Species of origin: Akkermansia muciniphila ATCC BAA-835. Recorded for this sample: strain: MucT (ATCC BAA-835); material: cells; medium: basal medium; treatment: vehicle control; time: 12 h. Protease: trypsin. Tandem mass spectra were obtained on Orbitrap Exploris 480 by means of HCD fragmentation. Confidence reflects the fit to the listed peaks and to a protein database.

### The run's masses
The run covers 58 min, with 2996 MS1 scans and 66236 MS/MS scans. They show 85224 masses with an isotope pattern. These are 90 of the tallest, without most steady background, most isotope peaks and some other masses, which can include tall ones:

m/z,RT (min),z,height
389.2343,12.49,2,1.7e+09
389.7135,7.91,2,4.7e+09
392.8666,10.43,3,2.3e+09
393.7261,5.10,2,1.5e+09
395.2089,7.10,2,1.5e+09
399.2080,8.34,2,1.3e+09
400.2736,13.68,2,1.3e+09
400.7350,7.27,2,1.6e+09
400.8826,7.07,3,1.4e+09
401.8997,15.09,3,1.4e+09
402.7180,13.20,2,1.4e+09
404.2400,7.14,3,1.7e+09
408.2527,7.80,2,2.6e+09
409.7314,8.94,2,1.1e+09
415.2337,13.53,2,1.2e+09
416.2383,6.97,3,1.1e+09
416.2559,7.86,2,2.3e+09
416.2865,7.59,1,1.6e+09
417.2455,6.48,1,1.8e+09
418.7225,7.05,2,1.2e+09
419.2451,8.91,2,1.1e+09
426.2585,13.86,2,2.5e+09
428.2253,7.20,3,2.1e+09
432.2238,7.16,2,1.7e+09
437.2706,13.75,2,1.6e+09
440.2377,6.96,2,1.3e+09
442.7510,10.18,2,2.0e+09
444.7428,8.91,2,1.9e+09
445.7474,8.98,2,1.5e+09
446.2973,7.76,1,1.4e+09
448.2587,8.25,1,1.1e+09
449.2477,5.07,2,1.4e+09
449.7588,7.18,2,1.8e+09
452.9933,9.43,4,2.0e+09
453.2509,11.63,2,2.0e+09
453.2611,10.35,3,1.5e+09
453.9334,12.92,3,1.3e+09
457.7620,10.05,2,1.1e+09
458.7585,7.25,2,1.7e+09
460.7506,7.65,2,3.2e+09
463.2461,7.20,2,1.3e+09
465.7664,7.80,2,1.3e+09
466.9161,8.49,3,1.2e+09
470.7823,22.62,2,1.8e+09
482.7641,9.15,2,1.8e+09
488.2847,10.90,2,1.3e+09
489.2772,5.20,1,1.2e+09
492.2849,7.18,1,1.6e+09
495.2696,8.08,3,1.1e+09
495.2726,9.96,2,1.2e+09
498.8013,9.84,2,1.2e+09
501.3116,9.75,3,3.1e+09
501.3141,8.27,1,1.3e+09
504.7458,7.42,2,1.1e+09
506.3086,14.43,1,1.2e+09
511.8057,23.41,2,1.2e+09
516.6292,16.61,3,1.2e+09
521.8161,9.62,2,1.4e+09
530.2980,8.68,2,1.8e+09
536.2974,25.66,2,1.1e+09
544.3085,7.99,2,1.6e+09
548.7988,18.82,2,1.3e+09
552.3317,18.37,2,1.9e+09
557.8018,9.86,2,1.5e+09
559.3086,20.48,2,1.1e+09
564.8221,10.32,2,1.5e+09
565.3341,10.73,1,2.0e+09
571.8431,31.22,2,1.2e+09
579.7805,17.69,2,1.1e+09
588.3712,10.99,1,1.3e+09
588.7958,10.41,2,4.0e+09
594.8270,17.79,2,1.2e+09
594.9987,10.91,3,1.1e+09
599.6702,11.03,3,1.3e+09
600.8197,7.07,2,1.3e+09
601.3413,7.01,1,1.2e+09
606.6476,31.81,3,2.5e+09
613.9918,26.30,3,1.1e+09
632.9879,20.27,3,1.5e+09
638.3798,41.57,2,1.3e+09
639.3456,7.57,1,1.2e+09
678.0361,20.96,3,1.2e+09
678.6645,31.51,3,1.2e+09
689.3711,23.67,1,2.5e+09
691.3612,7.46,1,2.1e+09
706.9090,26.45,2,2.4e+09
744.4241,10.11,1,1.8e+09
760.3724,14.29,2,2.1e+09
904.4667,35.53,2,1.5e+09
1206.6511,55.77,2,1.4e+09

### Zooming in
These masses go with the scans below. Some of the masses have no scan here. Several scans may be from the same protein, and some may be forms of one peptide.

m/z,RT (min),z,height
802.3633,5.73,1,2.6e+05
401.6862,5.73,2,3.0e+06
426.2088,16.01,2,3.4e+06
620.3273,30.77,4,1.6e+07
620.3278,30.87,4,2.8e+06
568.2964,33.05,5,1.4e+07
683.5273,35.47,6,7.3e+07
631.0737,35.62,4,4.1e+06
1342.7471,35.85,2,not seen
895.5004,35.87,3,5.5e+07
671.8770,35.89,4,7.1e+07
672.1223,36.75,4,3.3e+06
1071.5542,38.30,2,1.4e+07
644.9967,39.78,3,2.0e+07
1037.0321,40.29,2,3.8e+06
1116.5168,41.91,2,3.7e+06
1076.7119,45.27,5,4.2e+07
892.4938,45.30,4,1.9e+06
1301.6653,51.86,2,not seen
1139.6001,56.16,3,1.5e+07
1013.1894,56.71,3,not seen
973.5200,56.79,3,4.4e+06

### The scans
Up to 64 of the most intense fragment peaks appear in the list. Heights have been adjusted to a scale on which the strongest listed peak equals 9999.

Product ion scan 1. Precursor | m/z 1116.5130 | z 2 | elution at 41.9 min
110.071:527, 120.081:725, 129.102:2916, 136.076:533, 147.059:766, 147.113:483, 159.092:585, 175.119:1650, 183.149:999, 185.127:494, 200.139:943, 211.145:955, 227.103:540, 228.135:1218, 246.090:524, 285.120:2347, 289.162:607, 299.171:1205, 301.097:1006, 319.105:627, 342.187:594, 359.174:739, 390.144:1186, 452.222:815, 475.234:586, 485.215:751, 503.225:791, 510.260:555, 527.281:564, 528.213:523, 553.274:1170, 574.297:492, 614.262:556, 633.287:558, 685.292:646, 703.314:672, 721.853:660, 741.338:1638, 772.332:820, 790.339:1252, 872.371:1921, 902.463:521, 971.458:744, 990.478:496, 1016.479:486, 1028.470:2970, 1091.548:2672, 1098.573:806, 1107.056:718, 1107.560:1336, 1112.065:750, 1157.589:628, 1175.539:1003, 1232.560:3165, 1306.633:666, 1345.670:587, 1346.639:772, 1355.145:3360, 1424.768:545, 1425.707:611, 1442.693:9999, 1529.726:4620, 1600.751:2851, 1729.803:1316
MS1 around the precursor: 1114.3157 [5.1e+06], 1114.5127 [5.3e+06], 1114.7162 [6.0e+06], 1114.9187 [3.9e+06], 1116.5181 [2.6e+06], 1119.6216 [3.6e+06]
Possible identities:
  GSC(pam)ALEASPLGFGVMGMTYNR (prob. 70%)
  something unlisted (prob. 30%)
Protein: Aldo/keto reductase (Amuc_1160, B2URA0), if the peptide is right
Fragment annotation: 120.08 [imm. F]; 136.08 [imm. Y]; 175.12 [y1]; 183.15 [int(PL-CO)]; 185.13 [int(AL)]; 211.15 [int(PL)]; 246.09 [int(C(pam)A)]; 289.16 [y2]; 301.10 [b3-H2O]; 319.11 [b3]; 359.17 [int(C(pam)AL)]; 390.14 [b4]; 452.22 [y3]; 475.23 [a5]; 485.22 [b5-H2O]; 503.23 [b5]; 553.27 [y4]; 614.26 [b6-H2O]; 685.29 [b7-H2O]; 703.31 [b7]; 721.85 [y13++]; 741.34 [y6]; 772.33 [b8-H2O]; 790.34 [b8]; 872.37 [y7]; 971.46 [y8]; 1028.47 [y9]; 1175.54 [y10]; 1232.56 [y11]; 1442.69 [y13]; 1529.73 [y14]; 1600.75 [y15]; 1729.80 [y16]

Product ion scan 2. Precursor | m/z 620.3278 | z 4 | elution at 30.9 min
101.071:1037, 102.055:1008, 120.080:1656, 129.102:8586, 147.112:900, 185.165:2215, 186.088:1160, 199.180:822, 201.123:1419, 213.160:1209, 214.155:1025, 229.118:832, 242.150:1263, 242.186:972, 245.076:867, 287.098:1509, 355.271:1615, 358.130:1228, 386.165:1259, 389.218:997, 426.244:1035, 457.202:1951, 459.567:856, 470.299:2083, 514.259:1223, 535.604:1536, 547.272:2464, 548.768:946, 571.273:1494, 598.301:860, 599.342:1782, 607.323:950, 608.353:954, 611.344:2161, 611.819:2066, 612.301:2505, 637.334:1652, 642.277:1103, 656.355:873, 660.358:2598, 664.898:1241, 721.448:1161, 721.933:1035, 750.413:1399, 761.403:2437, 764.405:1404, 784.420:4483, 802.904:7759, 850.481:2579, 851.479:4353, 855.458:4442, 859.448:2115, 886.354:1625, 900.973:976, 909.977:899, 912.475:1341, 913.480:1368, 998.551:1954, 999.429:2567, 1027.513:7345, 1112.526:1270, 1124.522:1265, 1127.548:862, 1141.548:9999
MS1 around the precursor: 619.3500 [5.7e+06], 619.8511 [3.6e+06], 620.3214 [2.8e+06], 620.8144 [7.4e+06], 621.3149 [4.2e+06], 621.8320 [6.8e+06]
Possible identities:
  STKRPGSDLRYDLDITLEEAAK (prob. 90%)
Protein: Chaperone protein DnaJ (dnaJ, B2UL09)
Fragment annotation: 102.06 [imm. E]; 129.10 [y1-H2O]; 147.11 [y1]; 201.12 [y2-NH3]; 459.57 [b12+++]; 535.60 [b14+++]; 547.27 [y5]; 660.36 [y6]; 761.40 [y7]; 802.90 [b14++]; 859.45 [b15++]; 900.97 [b16-H2O++]; 909.98 [b16++]

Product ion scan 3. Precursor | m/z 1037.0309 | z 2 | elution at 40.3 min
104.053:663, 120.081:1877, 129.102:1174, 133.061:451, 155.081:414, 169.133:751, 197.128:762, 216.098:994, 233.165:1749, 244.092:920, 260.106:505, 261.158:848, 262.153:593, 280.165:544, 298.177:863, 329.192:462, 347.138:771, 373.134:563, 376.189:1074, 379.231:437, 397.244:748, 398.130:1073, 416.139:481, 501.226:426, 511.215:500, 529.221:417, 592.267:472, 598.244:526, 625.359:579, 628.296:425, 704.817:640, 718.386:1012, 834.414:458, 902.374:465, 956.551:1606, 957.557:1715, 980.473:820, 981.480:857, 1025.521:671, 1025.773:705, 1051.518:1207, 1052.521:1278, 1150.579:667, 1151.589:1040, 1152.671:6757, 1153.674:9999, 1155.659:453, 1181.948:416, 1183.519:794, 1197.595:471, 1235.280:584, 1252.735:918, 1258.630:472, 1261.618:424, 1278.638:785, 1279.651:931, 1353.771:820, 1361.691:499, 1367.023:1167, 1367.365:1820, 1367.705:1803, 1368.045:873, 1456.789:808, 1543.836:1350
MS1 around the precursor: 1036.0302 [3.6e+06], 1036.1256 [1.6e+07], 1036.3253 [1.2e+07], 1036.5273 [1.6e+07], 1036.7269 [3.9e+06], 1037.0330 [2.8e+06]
Possible identities:
  EGNDLSCTVPVPLSLAVSGGR picked at isotope +2 (prob. 90%)
Protein: Chaperone protein DnaJ (dnaJ, B2UL09)
Fragment annotation: 376.19 [y4]; 398.13 [b4-H2O]; 416.14 [b4]; 501.23 [a5]; 511.22 [b5-H2O]; 529.22 [b5]; 598.24 [b6-H2O]; 956.55 [y10]; 957.56 [y10 M+1]; 1152.67 [y12]; 1153.67 [y12 M+1]

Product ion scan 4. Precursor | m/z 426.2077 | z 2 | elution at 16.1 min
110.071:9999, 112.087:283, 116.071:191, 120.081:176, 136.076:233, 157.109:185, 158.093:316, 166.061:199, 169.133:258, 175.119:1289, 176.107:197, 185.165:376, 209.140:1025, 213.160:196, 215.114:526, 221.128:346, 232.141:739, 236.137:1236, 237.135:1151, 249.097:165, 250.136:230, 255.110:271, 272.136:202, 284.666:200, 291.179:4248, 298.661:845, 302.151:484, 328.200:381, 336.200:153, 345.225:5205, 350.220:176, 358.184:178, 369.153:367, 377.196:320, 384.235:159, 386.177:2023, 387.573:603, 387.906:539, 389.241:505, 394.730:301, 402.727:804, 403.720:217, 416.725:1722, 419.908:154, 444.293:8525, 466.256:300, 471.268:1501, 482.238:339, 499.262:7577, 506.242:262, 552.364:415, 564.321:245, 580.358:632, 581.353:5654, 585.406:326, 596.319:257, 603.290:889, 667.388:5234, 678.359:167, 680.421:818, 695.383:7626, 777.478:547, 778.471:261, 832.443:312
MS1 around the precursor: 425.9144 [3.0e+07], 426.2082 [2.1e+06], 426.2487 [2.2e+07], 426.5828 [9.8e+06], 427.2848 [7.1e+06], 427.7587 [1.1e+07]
Possible identities:
  FTPEAMR (prob. 90%)
Protein: Aldo/keto reductase (Amuc_1160, B2URA0)
Fragment annotation: 112.09 [imm. R-NH3]; 120.08 [imm. F]; 157.11 [y1-H2O]; 158.09 [y1-NH3]; 175.12 [y1]; 221.13 [a2]; 302.15 [y5++]; 377.20 [y3]; 506.24 [y4]; 603.29 [y5]
Probable second peptide in the scan: DRNIPVHVIGR/3 at m/z 425.91, with 232.14 [y2]; 272.14 [b2]; 345.23 [y3]; 386.18 [b3]; 444.29 [y4]; 499.26 [b4]; 581.35 [y5]; 680.42 [y6]; 695.38 [b6]; 777.48 [y7]; 832.44 [b7]

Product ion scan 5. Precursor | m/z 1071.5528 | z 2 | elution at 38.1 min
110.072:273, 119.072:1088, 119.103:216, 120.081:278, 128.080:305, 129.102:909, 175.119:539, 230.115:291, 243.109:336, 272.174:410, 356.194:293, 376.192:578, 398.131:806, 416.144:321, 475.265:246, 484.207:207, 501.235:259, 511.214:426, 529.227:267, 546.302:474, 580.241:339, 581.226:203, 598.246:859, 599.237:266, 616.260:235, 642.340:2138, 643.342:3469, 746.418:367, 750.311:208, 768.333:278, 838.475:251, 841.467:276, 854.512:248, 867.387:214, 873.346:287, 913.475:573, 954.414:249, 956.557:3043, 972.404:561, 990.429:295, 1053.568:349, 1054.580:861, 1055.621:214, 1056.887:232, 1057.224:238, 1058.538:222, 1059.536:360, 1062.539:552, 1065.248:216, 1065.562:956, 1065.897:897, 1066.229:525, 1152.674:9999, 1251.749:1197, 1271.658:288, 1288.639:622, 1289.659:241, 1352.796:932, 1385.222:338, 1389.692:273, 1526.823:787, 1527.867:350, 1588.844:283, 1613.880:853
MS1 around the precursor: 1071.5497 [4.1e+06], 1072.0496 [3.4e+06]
Possible identities:
  EGNDLSC(pam)TVPVPLSLAVSGGR (prob. 90%)
Protein: Chaperone protein DnaJ (dnaJ, B2UL09)
Fragment annotation: 175.12 [y1]; 376.19 [y4]; 398.13 [b4-H2O]; 416.14 [b4]; 475.27 [y5]; 501.24 [a5]; 511.21 [b5-H2O]; 529.23 [b5]; 546.30 [y6]; 598.25 [b6-H2O]; 599.24 [b6-NH3]; 616.26 [b6]; 746.42 [y8]; 873.35 [b8-H2O]; 956.56 [y10]; 972.40 [b9-H2O]; 990.43 [b9]; 1055.62 [y11]; 1062.54 [prec-H2O++]; 1152.67 [y12]; 1251.75 [y13]; 1352.80 [y14]; 1613.88 [y16]

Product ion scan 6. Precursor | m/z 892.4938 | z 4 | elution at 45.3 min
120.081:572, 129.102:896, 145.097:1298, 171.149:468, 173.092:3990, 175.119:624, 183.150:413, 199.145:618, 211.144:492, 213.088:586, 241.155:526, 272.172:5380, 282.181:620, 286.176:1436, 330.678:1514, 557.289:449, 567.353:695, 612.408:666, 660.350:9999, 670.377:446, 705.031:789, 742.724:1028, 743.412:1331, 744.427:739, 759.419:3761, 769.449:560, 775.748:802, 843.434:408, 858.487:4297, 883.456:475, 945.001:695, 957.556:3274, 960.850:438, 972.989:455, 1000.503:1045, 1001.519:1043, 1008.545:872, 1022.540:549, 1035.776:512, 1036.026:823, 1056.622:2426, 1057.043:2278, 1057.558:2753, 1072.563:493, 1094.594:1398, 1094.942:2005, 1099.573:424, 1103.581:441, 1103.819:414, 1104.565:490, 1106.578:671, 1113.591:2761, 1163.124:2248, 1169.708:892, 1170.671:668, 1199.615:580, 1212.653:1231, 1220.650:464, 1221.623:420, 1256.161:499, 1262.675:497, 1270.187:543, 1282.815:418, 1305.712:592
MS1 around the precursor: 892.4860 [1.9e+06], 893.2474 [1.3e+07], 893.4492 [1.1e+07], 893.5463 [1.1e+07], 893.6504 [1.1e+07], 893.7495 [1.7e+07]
Possible identities:
  TALPLAPNIHPTCDLGQVKDAELIVVVVPSVAMR (prob. 90%)
Protein: Glycerol-3-phosphate dehydrogenase [NAD(P)+] (gpsA, B2UQ94)
Fragment annotation: 145.10 [a2]; 171.15 [int(VV-CO)]; 173.09 [b2]; 175.12 [y1]; 183.15 [int(LP-CO)]; 199.15 [int(VV)]; 211.14 [int(LP)]; 282.18 [int(ALP)]; 286.18 [b3]; 330.68 [y6++]; 567.35 [b6]; 660.35 [y6]; 759.42 [y7]; 858.49 [y8]; 957.56 [y9]; 1056.62 [y10]; 1094.59 [y31+++]; 1169.71 [y11]; 1212.65 [y23-H2O++]; 1256.16 [b24++]; 1270.19 [y24++]; 1305.71 [b25++]

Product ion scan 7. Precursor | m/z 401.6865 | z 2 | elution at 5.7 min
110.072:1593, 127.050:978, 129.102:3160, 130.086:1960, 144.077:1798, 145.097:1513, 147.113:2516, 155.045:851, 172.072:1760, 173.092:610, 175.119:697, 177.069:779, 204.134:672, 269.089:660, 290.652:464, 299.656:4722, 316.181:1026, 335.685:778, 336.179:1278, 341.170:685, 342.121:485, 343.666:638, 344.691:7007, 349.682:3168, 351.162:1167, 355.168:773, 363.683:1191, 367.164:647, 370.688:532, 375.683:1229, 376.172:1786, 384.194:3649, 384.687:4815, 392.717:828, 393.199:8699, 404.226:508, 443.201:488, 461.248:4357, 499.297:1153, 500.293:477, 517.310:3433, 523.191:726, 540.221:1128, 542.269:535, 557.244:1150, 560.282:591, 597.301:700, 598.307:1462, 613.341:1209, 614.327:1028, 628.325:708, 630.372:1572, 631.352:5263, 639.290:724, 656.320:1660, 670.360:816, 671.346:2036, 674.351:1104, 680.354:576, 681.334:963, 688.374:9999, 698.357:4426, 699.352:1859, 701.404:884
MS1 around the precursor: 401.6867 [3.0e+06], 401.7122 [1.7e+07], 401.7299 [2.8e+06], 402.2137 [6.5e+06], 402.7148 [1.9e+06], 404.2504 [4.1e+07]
Possible identities:
  TCHGTGAR (prob. 90%)
Protein: Chaperone protein DnaJ (dnaJ, B2UL09)
Fragment annotation: 110.07 [imm. H]; 175.12 [y1]; 177.07 [a2]; 290.65 [y6-H2O++]; 299.66 [y6++]; 342.12 [b3]; 351.16 [y7++]; 404.23 [y4]; 461.25 [y5]; 598.31 [y6]
Probable second peptide in the scan: NGNDRVK/2 at m/z 401.71, with 147.11 [y1]; 172.07 [b2]; 517.31 [y4]; 557.24 [b5]; 631.35 [y5]; 688.37 [y6]

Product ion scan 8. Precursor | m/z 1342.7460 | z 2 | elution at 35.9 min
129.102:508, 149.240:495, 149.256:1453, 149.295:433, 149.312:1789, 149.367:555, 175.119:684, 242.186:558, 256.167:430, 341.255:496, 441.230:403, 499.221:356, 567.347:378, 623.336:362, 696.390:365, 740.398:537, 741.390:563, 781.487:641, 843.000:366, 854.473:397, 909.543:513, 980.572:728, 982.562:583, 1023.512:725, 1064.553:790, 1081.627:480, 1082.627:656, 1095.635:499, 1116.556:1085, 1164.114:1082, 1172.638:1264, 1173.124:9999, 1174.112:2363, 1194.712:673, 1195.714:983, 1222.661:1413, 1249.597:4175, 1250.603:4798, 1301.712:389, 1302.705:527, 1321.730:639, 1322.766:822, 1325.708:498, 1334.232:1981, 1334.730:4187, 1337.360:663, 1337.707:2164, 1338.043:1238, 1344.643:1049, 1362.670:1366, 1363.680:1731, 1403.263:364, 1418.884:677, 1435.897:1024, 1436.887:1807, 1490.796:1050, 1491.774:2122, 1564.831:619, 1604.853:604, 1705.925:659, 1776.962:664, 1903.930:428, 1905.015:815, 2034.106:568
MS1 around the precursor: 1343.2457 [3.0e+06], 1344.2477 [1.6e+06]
Possible identities:
  LKVPTLEGAATIKLPEGTQNGMIFR (prob. 99%)
Protein: Chaperone protein DnaJ (dnaJ, B2UL09)
Fragment annotation: 175.12 [y1]; 242.19 [b2]; 341.26 [b3]; 623.34 [y5]; 781.49 [b7]; 909.54 [b9]; 980.57 [b10]; 1023.51 [y9]; 1064.55 [y20-H2O++]; 1081.63 [b11]; 1164.11 [y22-NH3++]; 1172.64 [y22++]; 1194.71 [b12]; 1195.71 [b12 M+1]; 1249.60 [y11]; 1250.60 [y11 M+1]; 1334.23 [prec-NH3++]; 1334.73 [prec-NH3++ M+1]; 1362.67 [y12]; 1363.68 [y12 M+1]; 1418.88 [b14-NH3]; 1435.90 [b14]; 1490.80 [y13]

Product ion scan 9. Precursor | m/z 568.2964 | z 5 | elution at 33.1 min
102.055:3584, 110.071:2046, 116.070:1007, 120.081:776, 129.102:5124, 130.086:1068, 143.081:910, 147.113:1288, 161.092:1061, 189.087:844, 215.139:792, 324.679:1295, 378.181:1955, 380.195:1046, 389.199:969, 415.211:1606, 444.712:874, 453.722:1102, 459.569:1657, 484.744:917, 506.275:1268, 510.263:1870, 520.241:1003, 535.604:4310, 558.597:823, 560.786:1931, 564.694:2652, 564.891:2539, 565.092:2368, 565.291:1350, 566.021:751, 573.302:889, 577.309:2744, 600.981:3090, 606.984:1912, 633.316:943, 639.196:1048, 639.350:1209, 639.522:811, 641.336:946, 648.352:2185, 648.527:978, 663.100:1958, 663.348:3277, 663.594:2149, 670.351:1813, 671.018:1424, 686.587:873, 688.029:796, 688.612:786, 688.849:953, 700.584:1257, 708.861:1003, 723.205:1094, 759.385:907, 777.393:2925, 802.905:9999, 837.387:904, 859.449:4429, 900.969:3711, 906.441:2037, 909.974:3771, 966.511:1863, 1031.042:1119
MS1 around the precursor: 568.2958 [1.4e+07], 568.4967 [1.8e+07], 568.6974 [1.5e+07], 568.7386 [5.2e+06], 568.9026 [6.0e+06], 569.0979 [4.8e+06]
Relative to scan 2, the neutral mass is about 359.16 Da heavier. The peaks in common include scan 2's b12+++, b14++, b14+++, b15++, b16++ and y1. Shifted by that mass: scan 2's y5 to 906.44 (y9 here).
Possible identities:
  STKRPGSDLRYDLDITLEEAAKGCAK (prob. 99%)
Protein: Chaperone protein DnaJ (dnaJ, B2UL09)
Fragment annotation: 102.06 [imm. E]; 129.10 [y1-H2O]; 130.09 [y1-NH3]; 143.08 [int(AA)]; 147.11 [y1]; 161.09 [a2]; 189.09 [b2]; 215.14 [int(IT)]; 324.68 [y7++]; 378.18 [y4]; 380.20 [y8-H2O++]; 389.20 [y8++]; 415.21 [b8++]; 444.71 [y9-H2O++]; 453.72 [y9++]; 459.57 [b12+++]; 506.28 [y5]; 510.26 [y10++]; 535.60 [b14+++]; 560.79 [y11++]; 564.69 [prec-H2O^5]; 564.89 [prec-NH3^5]; 565.09 [prec-NH3^5 M+1]; 565.29 [prec-NH3^5 M+2]; 573.30 [b15+++]; 577.31 [y6]; 606.98 [b16+++]; 648.35 [y7]; 670.35 [y18+++]; 688.85 [b12++]; 759.39 [y8-H2O]; 777.39 [y8]; 802.91 [b14++]; 859.45 [b15++]; 900.97 [b16-H2O++]; 906.44 [y9]; 909.97 [b16++]; 966.51 [b17++]; 1031.04 [b18++]

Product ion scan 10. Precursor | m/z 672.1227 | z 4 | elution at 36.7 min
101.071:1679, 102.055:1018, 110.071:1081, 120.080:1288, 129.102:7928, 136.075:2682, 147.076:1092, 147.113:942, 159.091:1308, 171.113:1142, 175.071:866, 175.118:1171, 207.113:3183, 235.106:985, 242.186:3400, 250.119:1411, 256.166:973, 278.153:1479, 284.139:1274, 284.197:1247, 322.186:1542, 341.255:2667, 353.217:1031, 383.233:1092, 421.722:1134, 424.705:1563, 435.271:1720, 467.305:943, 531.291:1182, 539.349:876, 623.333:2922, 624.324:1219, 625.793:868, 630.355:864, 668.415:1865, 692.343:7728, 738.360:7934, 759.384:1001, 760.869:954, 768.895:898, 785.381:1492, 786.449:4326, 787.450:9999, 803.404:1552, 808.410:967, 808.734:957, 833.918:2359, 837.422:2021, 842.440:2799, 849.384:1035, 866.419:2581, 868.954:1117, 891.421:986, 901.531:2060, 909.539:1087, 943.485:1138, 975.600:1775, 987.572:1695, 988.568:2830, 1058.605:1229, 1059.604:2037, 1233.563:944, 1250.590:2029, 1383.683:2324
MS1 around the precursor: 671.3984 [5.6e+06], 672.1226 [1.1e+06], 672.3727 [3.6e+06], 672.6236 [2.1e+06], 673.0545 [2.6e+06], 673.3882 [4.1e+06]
Against scan 8, this peptide measures about 0.98 Da heavier. Recurring here: that scan's b2, b3, b9, y1 and y5. Shifted by that mass: scan 8's y11 to 1250.59.
Possible identities:
  LKVPTLEGAATIKLPEGTQN(deam)GMIFR (prob. 90%)
Protein: Chaperone protein DnaJ (dnaJ, B2UL09)
Fragment annotation: 101.07 [imm. Q]; 102.06 [imm. E]; 120.08 [imm. F]; 175.12 [y1]; 242.19 [b2]; 322.19 [y2]; 341.26 [b3]; 435.27 [y3]; 539.35 [b5]; 623.33 [y5]; 625.79 [y11++]; 738.36 [y6]; 849.38 [y7-NH3]; 866.42 [y7]; 901.53 [b18-H2O++]; 909.54 [b9]; 1233.56 [y11-NH3]; 1250.59 [y11]

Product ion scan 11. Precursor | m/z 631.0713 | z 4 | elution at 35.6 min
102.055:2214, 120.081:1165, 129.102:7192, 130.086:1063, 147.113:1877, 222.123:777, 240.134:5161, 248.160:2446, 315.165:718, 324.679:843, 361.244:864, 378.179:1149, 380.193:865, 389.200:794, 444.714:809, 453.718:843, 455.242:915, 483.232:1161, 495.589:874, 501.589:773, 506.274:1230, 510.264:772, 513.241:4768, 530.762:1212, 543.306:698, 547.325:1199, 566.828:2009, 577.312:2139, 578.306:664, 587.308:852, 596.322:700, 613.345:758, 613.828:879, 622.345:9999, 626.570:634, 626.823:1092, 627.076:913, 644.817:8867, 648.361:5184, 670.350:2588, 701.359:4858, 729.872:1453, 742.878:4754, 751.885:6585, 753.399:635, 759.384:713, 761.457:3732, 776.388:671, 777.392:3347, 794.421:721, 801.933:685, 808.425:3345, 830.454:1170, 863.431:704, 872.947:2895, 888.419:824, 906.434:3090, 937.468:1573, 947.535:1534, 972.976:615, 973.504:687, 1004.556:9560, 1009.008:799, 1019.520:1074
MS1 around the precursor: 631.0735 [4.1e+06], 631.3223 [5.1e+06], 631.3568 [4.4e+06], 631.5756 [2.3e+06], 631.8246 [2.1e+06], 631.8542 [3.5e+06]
Relative to scan 9, the neutral mass is about 316.19 Da lighter. Shared peaks include that scan's y6, y7++, y8, y8++, y9, y9++, y10++ and y18+++. Moved by the same mass, divided by the ion's charge: scan 9's b12++ to 530.76 (b9++ here), b14++ to 644.82 (b11++ here), b15++ to 701.36 (b12++ here), b16++ to 751.89 (b13++ here), b16+++ to 501.59 (b13+++ here).
Possible identities:
  RPGSDLRYDLDITLEEAAKGCAK (prob. 99%)
Protein: Chaperone protein DnaJ (dnaJ, B2UL09)
Fragment annotation: 102.06 [imm. E]; 129.10 [y1-H2O]; 130.09 [y1-NH3]; 147.11 [y1]; 324.68 [y7++]; 378.18 [y4]; 380.19 [y8-H2O++]; 389.20 [y8++]; 444.71 [y9-H2O++]; 453.72 [y9++]; 501.59 [b13+++]; 506.27 [y5]; 510.26 [y10++]; 513.24 [b5]; 530.76 [b9++]; 577.31 [y6]; 587.31 [b10++]; 626.57 [prec-H2O++++]; 626.82 [prec-NH3++++]; 627.08 [prec-NH3++++ M+1]; 644.82 [b11++]; 670.35 [y18+++]; 701.36 [b12++]; 742.88 [b13-H2O++]; 751.89 [b13++]; 759.38 [y8-H2O]; 777.39 [y8]; 808.43 [b14++]; 872.95 [b15++]; 888.42 [y9-H2O]; 906.43 [y9]; 937.47 [b16++]; 1019.52 [y10]
Probable second peptide in the scan: EKGWLTWITK/2 at m/z 631.36, with 248.16 [y2]; 315.17 [b3]; 361.24 [y3]; 547.33 [y4]; 761.46 [y6]; 947.54 [y7]; 1004.56 [y8]

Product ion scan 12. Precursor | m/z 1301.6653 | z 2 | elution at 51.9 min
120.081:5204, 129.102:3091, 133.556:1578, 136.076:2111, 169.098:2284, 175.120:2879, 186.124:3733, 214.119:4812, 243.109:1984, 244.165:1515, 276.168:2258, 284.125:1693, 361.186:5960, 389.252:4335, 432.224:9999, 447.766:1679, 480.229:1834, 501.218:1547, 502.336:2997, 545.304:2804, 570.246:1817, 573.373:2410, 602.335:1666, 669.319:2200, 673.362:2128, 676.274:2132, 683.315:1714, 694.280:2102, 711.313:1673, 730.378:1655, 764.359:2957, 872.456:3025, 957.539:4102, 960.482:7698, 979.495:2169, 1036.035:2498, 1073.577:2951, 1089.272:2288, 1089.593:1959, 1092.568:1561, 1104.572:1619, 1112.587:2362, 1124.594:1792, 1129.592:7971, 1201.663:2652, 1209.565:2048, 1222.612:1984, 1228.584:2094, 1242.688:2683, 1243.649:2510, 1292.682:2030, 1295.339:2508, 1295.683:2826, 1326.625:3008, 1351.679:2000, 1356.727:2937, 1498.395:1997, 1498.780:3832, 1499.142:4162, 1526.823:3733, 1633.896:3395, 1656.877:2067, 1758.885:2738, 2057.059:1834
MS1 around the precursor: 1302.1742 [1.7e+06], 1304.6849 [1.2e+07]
Possible identities:
  NVFAIGAGLCEGLNLGDNAQAALLTR picked at isotope +1 (prob. 90%)
Protein: Glycerol-3-phosphate dehydrogenase [NAD(P)+] (gpsA, B2UQ94)
Fragment annotation: 120.08 [imm. F]; 175.12 [y1]; 186.12 [a2]; 214.12 [b2]; 276.17 [y2]; 361.19 [b3]; 389.25 [y3]; 432.22 [b4]; 502.34 [y4]; 545.30 [b5]; 573.37 [y5]; 602.34 [b6]; 673.36 [b7]; 730.38 [b8]; 957.54 [y9]; 1112.59 [y11-NH3]; 1129.59 [y11]; 1228.58 [b13-NH3]; 1242.69 [y12]; 1292.68 [prec-NH3++]; 1356.73 [y13]; 1526.82 [y15]; 1758.89 [y17]; 2057.06 [y21]

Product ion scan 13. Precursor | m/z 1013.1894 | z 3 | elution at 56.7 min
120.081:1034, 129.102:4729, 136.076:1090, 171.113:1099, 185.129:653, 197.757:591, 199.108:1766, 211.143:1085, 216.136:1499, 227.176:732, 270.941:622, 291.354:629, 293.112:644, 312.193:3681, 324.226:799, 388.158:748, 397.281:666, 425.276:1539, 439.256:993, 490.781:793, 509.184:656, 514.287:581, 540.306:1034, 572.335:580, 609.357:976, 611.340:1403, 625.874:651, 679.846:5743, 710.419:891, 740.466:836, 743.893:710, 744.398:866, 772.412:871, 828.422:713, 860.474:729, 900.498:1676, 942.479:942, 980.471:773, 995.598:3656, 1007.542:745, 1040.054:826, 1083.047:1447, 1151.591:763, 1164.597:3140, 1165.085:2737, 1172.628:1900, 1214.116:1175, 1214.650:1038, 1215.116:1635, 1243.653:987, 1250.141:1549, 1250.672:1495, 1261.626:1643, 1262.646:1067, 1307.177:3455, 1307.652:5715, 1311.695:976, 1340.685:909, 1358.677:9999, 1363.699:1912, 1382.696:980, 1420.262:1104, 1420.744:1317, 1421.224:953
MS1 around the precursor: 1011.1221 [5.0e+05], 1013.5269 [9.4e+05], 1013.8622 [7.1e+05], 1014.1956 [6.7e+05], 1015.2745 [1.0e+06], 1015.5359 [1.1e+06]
Possible identities:
  TPLIDAVYSVLYESKPPMEALAELMTR (prob. 90%)
Protein: Glycerol-3-phosphate dehydrogenase [NAD(P)+] (gpsA, B2UQ94)
Fragment annotation: 136.08 [imm. Y]; 171.11 [a2]; 185.13 [int(AL)]; 199.11 [b2]; 211.14 [int(PL)]; 216.14 [int(SK)]; 227.18 [int(LI)]; 293.11 [int(YE)]; 312.19 [b3]; 324.23 [int(PLI)]; 397.28 [a4]; 425.28 [b4]; 439.26 [int(PLID)]; 540.31 [b5]; 611.34 [b6]; 679.85 [y12++]; 710.42 [b7]; 743.89 [y13++]; 744.40 [y13++ M+1]; 942.48 [b9-H2O]; 1083.05 [y19++]; 1164.60 [y10]; 1214.12 [y21++]; 1261.63 [y11]; 1307.18 [b24-H2O++]; 1307.65 [b24-NH3++]; 1340.69 [y12-H2O]; 1358.68 [y12]; 1363.70 [y24++]; 1420.26 [y25++]

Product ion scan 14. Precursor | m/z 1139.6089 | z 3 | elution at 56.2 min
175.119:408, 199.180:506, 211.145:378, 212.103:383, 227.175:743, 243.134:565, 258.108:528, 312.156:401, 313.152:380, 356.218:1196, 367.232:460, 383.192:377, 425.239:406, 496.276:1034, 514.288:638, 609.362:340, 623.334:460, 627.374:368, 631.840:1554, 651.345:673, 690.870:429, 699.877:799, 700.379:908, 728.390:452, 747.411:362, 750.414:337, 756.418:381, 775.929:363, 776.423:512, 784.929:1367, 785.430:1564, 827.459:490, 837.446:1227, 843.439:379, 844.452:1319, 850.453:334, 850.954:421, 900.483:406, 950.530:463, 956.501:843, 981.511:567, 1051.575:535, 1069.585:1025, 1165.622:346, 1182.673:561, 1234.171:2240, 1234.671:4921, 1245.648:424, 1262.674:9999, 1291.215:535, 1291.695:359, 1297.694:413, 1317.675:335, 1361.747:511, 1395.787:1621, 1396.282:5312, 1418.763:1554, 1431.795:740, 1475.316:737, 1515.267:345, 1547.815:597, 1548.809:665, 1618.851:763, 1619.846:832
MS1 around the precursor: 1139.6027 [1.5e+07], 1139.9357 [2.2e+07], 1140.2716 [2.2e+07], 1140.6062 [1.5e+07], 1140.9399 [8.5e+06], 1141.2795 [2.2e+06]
Possible identities:
  LAEGKSLQEILDTLGMVAEGVPNTLSVYEIAR (prob. 98%)
Protein: Glycerol-3-phosphate dehydrogenase [NAD(P)+] (gpsA, B2UQ94)
Fragment annotation: 175.12 [y1]; 199.18 [int(IL-CO)]; 212.10 [int(PN)]; 227.18 [int(IL)]; 243.13 [int(EI)]; 258.11 [int(QE)]; 313.15 [int(PNT)]; 356.22 [int(EIL)]; 383.19 [int(EGVP)]; 631.84 [y11++]; 651.35 [y5]; 690.87 [b13-H2O++]; 699.88 [b13++]; 700.38 [b13++ M+1]; 747.41 [b14-H2O++]; 750.41 [y6]; 756.42 [b14++]; 775.93 [b15-H2O++]; 776.42 [b15-NH3++]; 784.93 [b15++]; 785.43 [b15++ M+1]; 827.46 [b8]; 837.45 [y7]; 850.45 [b16++]; 850.95 [y16-NH3++]; 950.53 [y8]; 956.50 [b9]; 1051.58 [y9]; 1069.59 [b10]; 1165.62 [y10]; 1182.67 [b11]; 1245.65 [y11-NH3]; 1262.67 [y11]; 1297.69 [b12]; 1361.75 [y12]; 1418.76 [y13]; 1547.82 [y14]; 1548.81 [y14 M+1]; 1618.85 [y15]; 1619.85 [y15 M+1]

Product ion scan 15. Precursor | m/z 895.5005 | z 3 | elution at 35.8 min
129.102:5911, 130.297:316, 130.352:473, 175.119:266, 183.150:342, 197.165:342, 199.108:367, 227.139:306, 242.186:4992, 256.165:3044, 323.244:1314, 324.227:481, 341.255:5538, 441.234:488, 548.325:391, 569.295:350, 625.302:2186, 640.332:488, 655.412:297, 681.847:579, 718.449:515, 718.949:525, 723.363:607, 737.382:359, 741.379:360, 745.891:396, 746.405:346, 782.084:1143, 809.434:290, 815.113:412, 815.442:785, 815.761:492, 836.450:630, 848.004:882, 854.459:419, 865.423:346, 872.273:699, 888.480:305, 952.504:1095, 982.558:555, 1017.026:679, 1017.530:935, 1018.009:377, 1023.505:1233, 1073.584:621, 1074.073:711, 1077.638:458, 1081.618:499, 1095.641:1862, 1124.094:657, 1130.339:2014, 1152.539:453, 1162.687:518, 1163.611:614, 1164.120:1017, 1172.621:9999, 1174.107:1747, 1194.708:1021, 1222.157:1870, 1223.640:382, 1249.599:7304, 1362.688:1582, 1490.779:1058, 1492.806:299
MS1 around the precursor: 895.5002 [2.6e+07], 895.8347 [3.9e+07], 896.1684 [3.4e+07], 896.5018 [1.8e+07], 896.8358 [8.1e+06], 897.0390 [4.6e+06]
Same neutral mass as scan 8, in a different charge state and at about the same time. The peaks in common include scan 8's b11, b12, y1, y9, y11, y12, y13 and y22++.
Possible identities:
  LKVPTLEGAATIKLPEGTQNGMIFR (prob. 99%)
Protein: Chaperone protein DnaJ (dnaJ, B2UL09)
Fragment annotation: 175.12 [y1]; 199.11 [int(PT)]; 242.19 [b2]; 323.24 [b3-H2O]; 324.23 [b3-NH3]; 341.26 [b3]; 441.23 [int(PTLE)]; 569.30 [int(PTLEGA)]; 625.30 [y11++]; 681.85 [y12++]; 718.45 [b14++]; 718.95 [b14++ M+1]; 737.38 [y6]; 745.89 [y13++]; 782.08 [y22+++]; 865.42 [y7]; 888.48 [y16++]; 952.50 [y18++]; 1017.03 [y19++]; 1017.53 [y19++ M+1]; 1023.51 [y9]; 1073.58 [y20++]; 1081.62 [b11]; 1124.09 [y21++]; 1152.54 [y10]; 1163.61 [y22-H2O++]; 1164.12 [y22-NH3++]; 1172.62 [y22++]; 1194.71 [b12]; 1222.16 [y23++]; 1249.60 [y11]; 1362.69 [y12]; 1490.78 [y13]

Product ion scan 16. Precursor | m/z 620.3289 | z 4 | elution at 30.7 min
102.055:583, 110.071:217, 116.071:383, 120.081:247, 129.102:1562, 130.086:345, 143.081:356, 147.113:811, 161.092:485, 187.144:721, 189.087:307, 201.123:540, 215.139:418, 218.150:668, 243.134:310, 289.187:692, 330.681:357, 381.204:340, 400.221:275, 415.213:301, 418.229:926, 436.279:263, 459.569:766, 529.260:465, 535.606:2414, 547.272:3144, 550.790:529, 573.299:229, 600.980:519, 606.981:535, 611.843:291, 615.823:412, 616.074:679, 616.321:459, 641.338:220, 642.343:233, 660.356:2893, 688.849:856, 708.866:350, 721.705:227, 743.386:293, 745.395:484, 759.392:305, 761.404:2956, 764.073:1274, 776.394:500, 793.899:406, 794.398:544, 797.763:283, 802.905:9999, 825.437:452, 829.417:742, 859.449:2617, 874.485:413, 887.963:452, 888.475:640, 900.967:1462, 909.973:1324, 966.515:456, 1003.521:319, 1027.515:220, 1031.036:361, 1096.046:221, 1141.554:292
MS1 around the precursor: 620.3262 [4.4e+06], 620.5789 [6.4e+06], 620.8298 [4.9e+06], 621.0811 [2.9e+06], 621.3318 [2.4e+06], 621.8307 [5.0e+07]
The same precursor as scan 2 and at about the same time. Shared peaks include that scan's b14++, b14+++, b15++, b16++, y1, y5, y6 and y7.
Possible identities:
  STKRPGSDLRYDLDITLEEAAK (prob. 99%)
Protein: Chaperone protein DnaJ (dnaJ, B2UL09)
Fragment annotation: 102.06 [imm. E]; 129.10 [y1-H2O]; 130.09 [y1-NH3]; 143.08 [int(AA)]; 147.11 [y1]; 161.09 [a2]; 187.14 [int(IT-CO)]; 189.09 [b2]; 201.12 [y2-NH3]; 215.14 [int(IT)]; 218.15 [y2]; 243.13 [int(LE)]; 289.19 [y3]; 330.68 [y6++]; 381.20 [y7++]; 400.22 [y4-H2O]; 415.21 [b8++]; 418.23 [y4]; 459.57 [b12+++]; 529.26 [y5-H2O]; 535.61 [b14+++]; 547.27 [y5]; 573.30 [b15+++]; 606.98 [b16+++]; 615.82 [prec-H2O++++]; 616.07 [prec-NH3++++]; 616.32 [prec-NH3++++ M+1]; 642.34 [y6-H2O]; 660.36 [y6]; 688.85 [b12++]; 743.39 [y7-H2O]; 745.40 [b13++]; 761.40 [y7]; 764.07 [y20+++]; 793.90 [b14-H2O++]; 794.40 [b14-NH3++]; 797.76 [y21+++]; 802.91 [b14++]; 825.44 [y14++]; 829.42 [b8]; 859.45 [b15++]; 874.49 [y8]; 900.97 [b16-H2O++]; 909.97 [b16++]; 966.52 [b17++]; 1003.52 [y18++]; 1031.04 [b18++]

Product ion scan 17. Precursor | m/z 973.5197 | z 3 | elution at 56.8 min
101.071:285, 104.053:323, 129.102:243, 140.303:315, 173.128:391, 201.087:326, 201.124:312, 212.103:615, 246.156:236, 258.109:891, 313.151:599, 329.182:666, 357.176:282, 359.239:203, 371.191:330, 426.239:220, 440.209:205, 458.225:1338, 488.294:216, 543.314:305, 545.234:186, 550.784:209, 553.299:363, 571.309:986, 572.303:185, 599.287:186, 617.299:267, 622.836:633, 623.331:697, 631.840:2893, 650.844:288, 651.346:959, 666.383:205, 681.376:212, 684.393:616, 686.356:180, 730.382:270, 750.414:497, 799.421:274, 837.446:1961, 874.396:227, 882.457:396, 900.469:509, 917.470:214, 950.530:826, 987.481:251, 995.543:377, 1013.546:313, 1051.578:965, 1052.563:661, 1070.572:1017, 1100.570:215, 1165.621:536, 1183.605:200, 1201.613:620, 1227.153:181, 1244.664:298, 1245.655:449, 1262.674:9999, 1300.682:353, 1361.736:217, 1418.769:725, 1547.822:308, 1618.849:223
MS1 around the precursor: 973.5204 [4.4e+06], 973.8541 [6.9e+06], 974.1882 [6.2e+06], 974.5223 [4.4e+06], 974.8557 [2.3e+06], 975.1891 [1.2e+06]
Compared with scan 14, this peptide measures about 498.27 Da lighter. The peaks in common include scan 14's y8, y9, y10, y11, y11++, y12, y13 and y15. Shifted by that mass: scan 14's b8 to 329.18 (b3 here), b9 to 458.23 (b4 here), b10 to 571.31 (b5 here), b11 to 684.39 (b6 here), b12 to 799.42 (b7 here).
Possible identities:
  SLQEILDTLGMVAEGVPNTLSVYEIAR (prob. 90%)
Protein: Glycerol-3-phosphate dehydrogenase [NAD(P)+] (gpsA, B2UQ94)
Fragment annotation: 101.07 [imm. Q]; 104.05 [imm. M]; 173.13 [a2]; 201.09 [int(AE)]; 201.12 [b2]; 212.10 [int(PN)]; 246.16 [y2]; 258.11 [int(QE)]; 313.15 [int(PNT)]; 329.18 [b3]; 357.18 [int(VAEG)]; 359.24 [y3]; 371.19 [int(LQE)]; 440.21 [b4-H2O]; 458.23 [b4]; 543.31 [a5]; 553.30 [b5-H2O]; 571.31 [b5]; 622.84 [y11-H2O++]; 623.33 [y11-NH3++]; 631.84 [y11++]; 651.35 [y5]; 666.38 [b6-H2O]; 681.38 [y12++]; 684.39 [b6]; 750.41 [y6]; 799.42 [b7]; 837.45 [y7]; 882.46 [b8-H2O]; 900.47 [b8]; 950.53 [y8]; 995.54 [b9-H2O]; 1013.55 [b9]; 1051.58 [y9]; 1052.56 [b10-H2O]; 1070.57 [b10]; 1165.62 [y10]; 1183.61 [b11-H2O]; 1201.61 [b11]; 1244.66 [y11-H2O]; 1245.66 [y11-NH3]; 1262.67 [y11]; 1300.68 [b12]; 1361.74 [y12]; 1418.77 [y13]; 1618.85 [y15]

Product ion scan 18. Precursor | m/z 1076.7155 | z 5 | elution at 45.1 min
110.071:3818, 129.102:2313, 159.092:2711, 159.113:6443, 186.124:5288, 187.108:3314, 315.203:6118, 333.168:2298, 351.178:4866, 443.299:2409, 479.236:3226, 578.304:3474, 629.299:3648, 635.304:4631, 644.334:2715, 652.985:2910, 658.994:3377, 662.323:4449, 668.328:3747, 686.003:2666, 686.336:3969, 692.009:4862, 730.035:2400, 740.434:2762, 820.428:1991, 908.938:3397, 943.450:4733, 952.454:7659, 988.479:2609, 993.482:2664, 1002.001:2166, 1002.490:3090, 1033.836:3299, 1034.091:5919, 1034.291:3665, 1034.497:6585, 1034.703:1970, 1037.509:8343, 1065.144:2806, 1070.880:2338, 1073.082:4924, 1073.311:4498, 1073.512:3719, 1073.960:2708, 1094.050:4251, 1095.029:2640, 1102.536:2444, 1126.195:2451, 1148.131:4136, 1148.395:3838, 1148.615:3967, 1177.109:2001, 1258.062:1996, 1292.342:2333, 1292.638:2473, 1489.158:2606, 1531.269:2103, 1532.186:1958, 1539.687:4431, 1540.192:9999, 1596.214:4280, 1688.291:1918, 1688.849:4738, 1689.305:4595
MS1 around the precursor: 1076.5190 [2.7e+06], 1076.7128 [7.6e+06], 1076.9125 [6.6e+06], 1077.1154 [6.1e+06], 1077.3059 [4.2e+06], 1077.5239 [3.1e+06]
Possible identities: not identified

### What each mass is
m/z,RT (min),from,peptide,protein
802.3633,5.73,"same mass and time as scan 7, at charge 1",TCHGTGAR,dnaJ
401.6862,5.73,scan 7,TCHGTGAR,dnaJ
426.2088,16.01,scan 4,FTPEAMR,Aldo/keto reductase (B2URA0)
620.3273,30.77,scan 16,STKRPGSDLRYDLDITLEEAAK,dnaJ
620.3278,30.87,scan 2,STKRPGSDLRYDLDITLEEAAK,dnaJ
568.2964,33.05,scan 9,STKRPGSDLRYDLDITLEEAAKGCAK,dnaJ
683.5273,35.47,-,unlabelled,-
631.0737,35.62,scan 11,RPGSDLRYDLDITLEEAAKGCAK,dnaJ
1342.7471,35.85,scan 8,LKVPTLEGAATIKLPEGTQNGMIFR,dnaJ
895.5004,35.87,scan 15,LKVPTLEGAATIKLPEGTQNGMIFR,dnaJ
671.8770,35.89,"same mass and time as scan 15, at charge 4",LKVPTLEGAATIKLPEGTQNGMIFR,dnaJ
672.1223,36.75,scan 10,LKVPTLEGAATIKLPEGTQN(deam)GMIFR,dnaJ
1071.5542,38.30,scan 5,EGNDLSC(pam)TVPVPLSLAVSGGR,dnaJ
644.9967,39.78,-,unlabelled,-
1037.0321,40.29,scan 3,EGNDLSCTVPVPLSLAVSGGR picked at isotope +2,dnaJ
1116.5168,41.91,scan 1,GSC(pam)ALEASPLGFGVMGMTYNR (uncertain),"Aldo/keto reductase (B2URA0), if the peptide is right"
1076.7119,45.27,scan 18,unlabelled,-
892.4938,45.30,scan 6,TALPLAPNIHPTCDLGQVKDAELIVVVVPSVAMR,gpsA
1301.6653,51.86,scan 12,NVFAIGAGLCEGLNLGDNAQAALLTR picked at isotope +1,gpsA
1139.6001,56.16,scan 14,LAEGKSLQEILDTLGMVAEGVPNTLSVYEIAR,gpsA
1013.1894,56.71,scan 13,TPLIDAVYSVLYESKPPMEALAELMTR,gpsA
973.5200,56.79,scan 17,SLQEILDTLGMVAEGVPNTLSVYEIAR,gpsA

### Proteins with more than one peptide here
- Scans 2, 3, 5, 7, 8, 9, 10, 11, 15 and 16: 6 peptides of Chaperone protein DnaJ (dnaJ, B2UL09). These scans cover residues 122-147, 159-166 and 273-318 of its 385 residues.
- Scans 6, 12, 13, 14 and 17: 5 peptides of Glycerol-3-phosphate dehydrogenase [NAD(P)+] (gpsA, B2UQ94). These scans cover residues 56-89, 195-220, 266-297 and 303-329 of its 336 residues.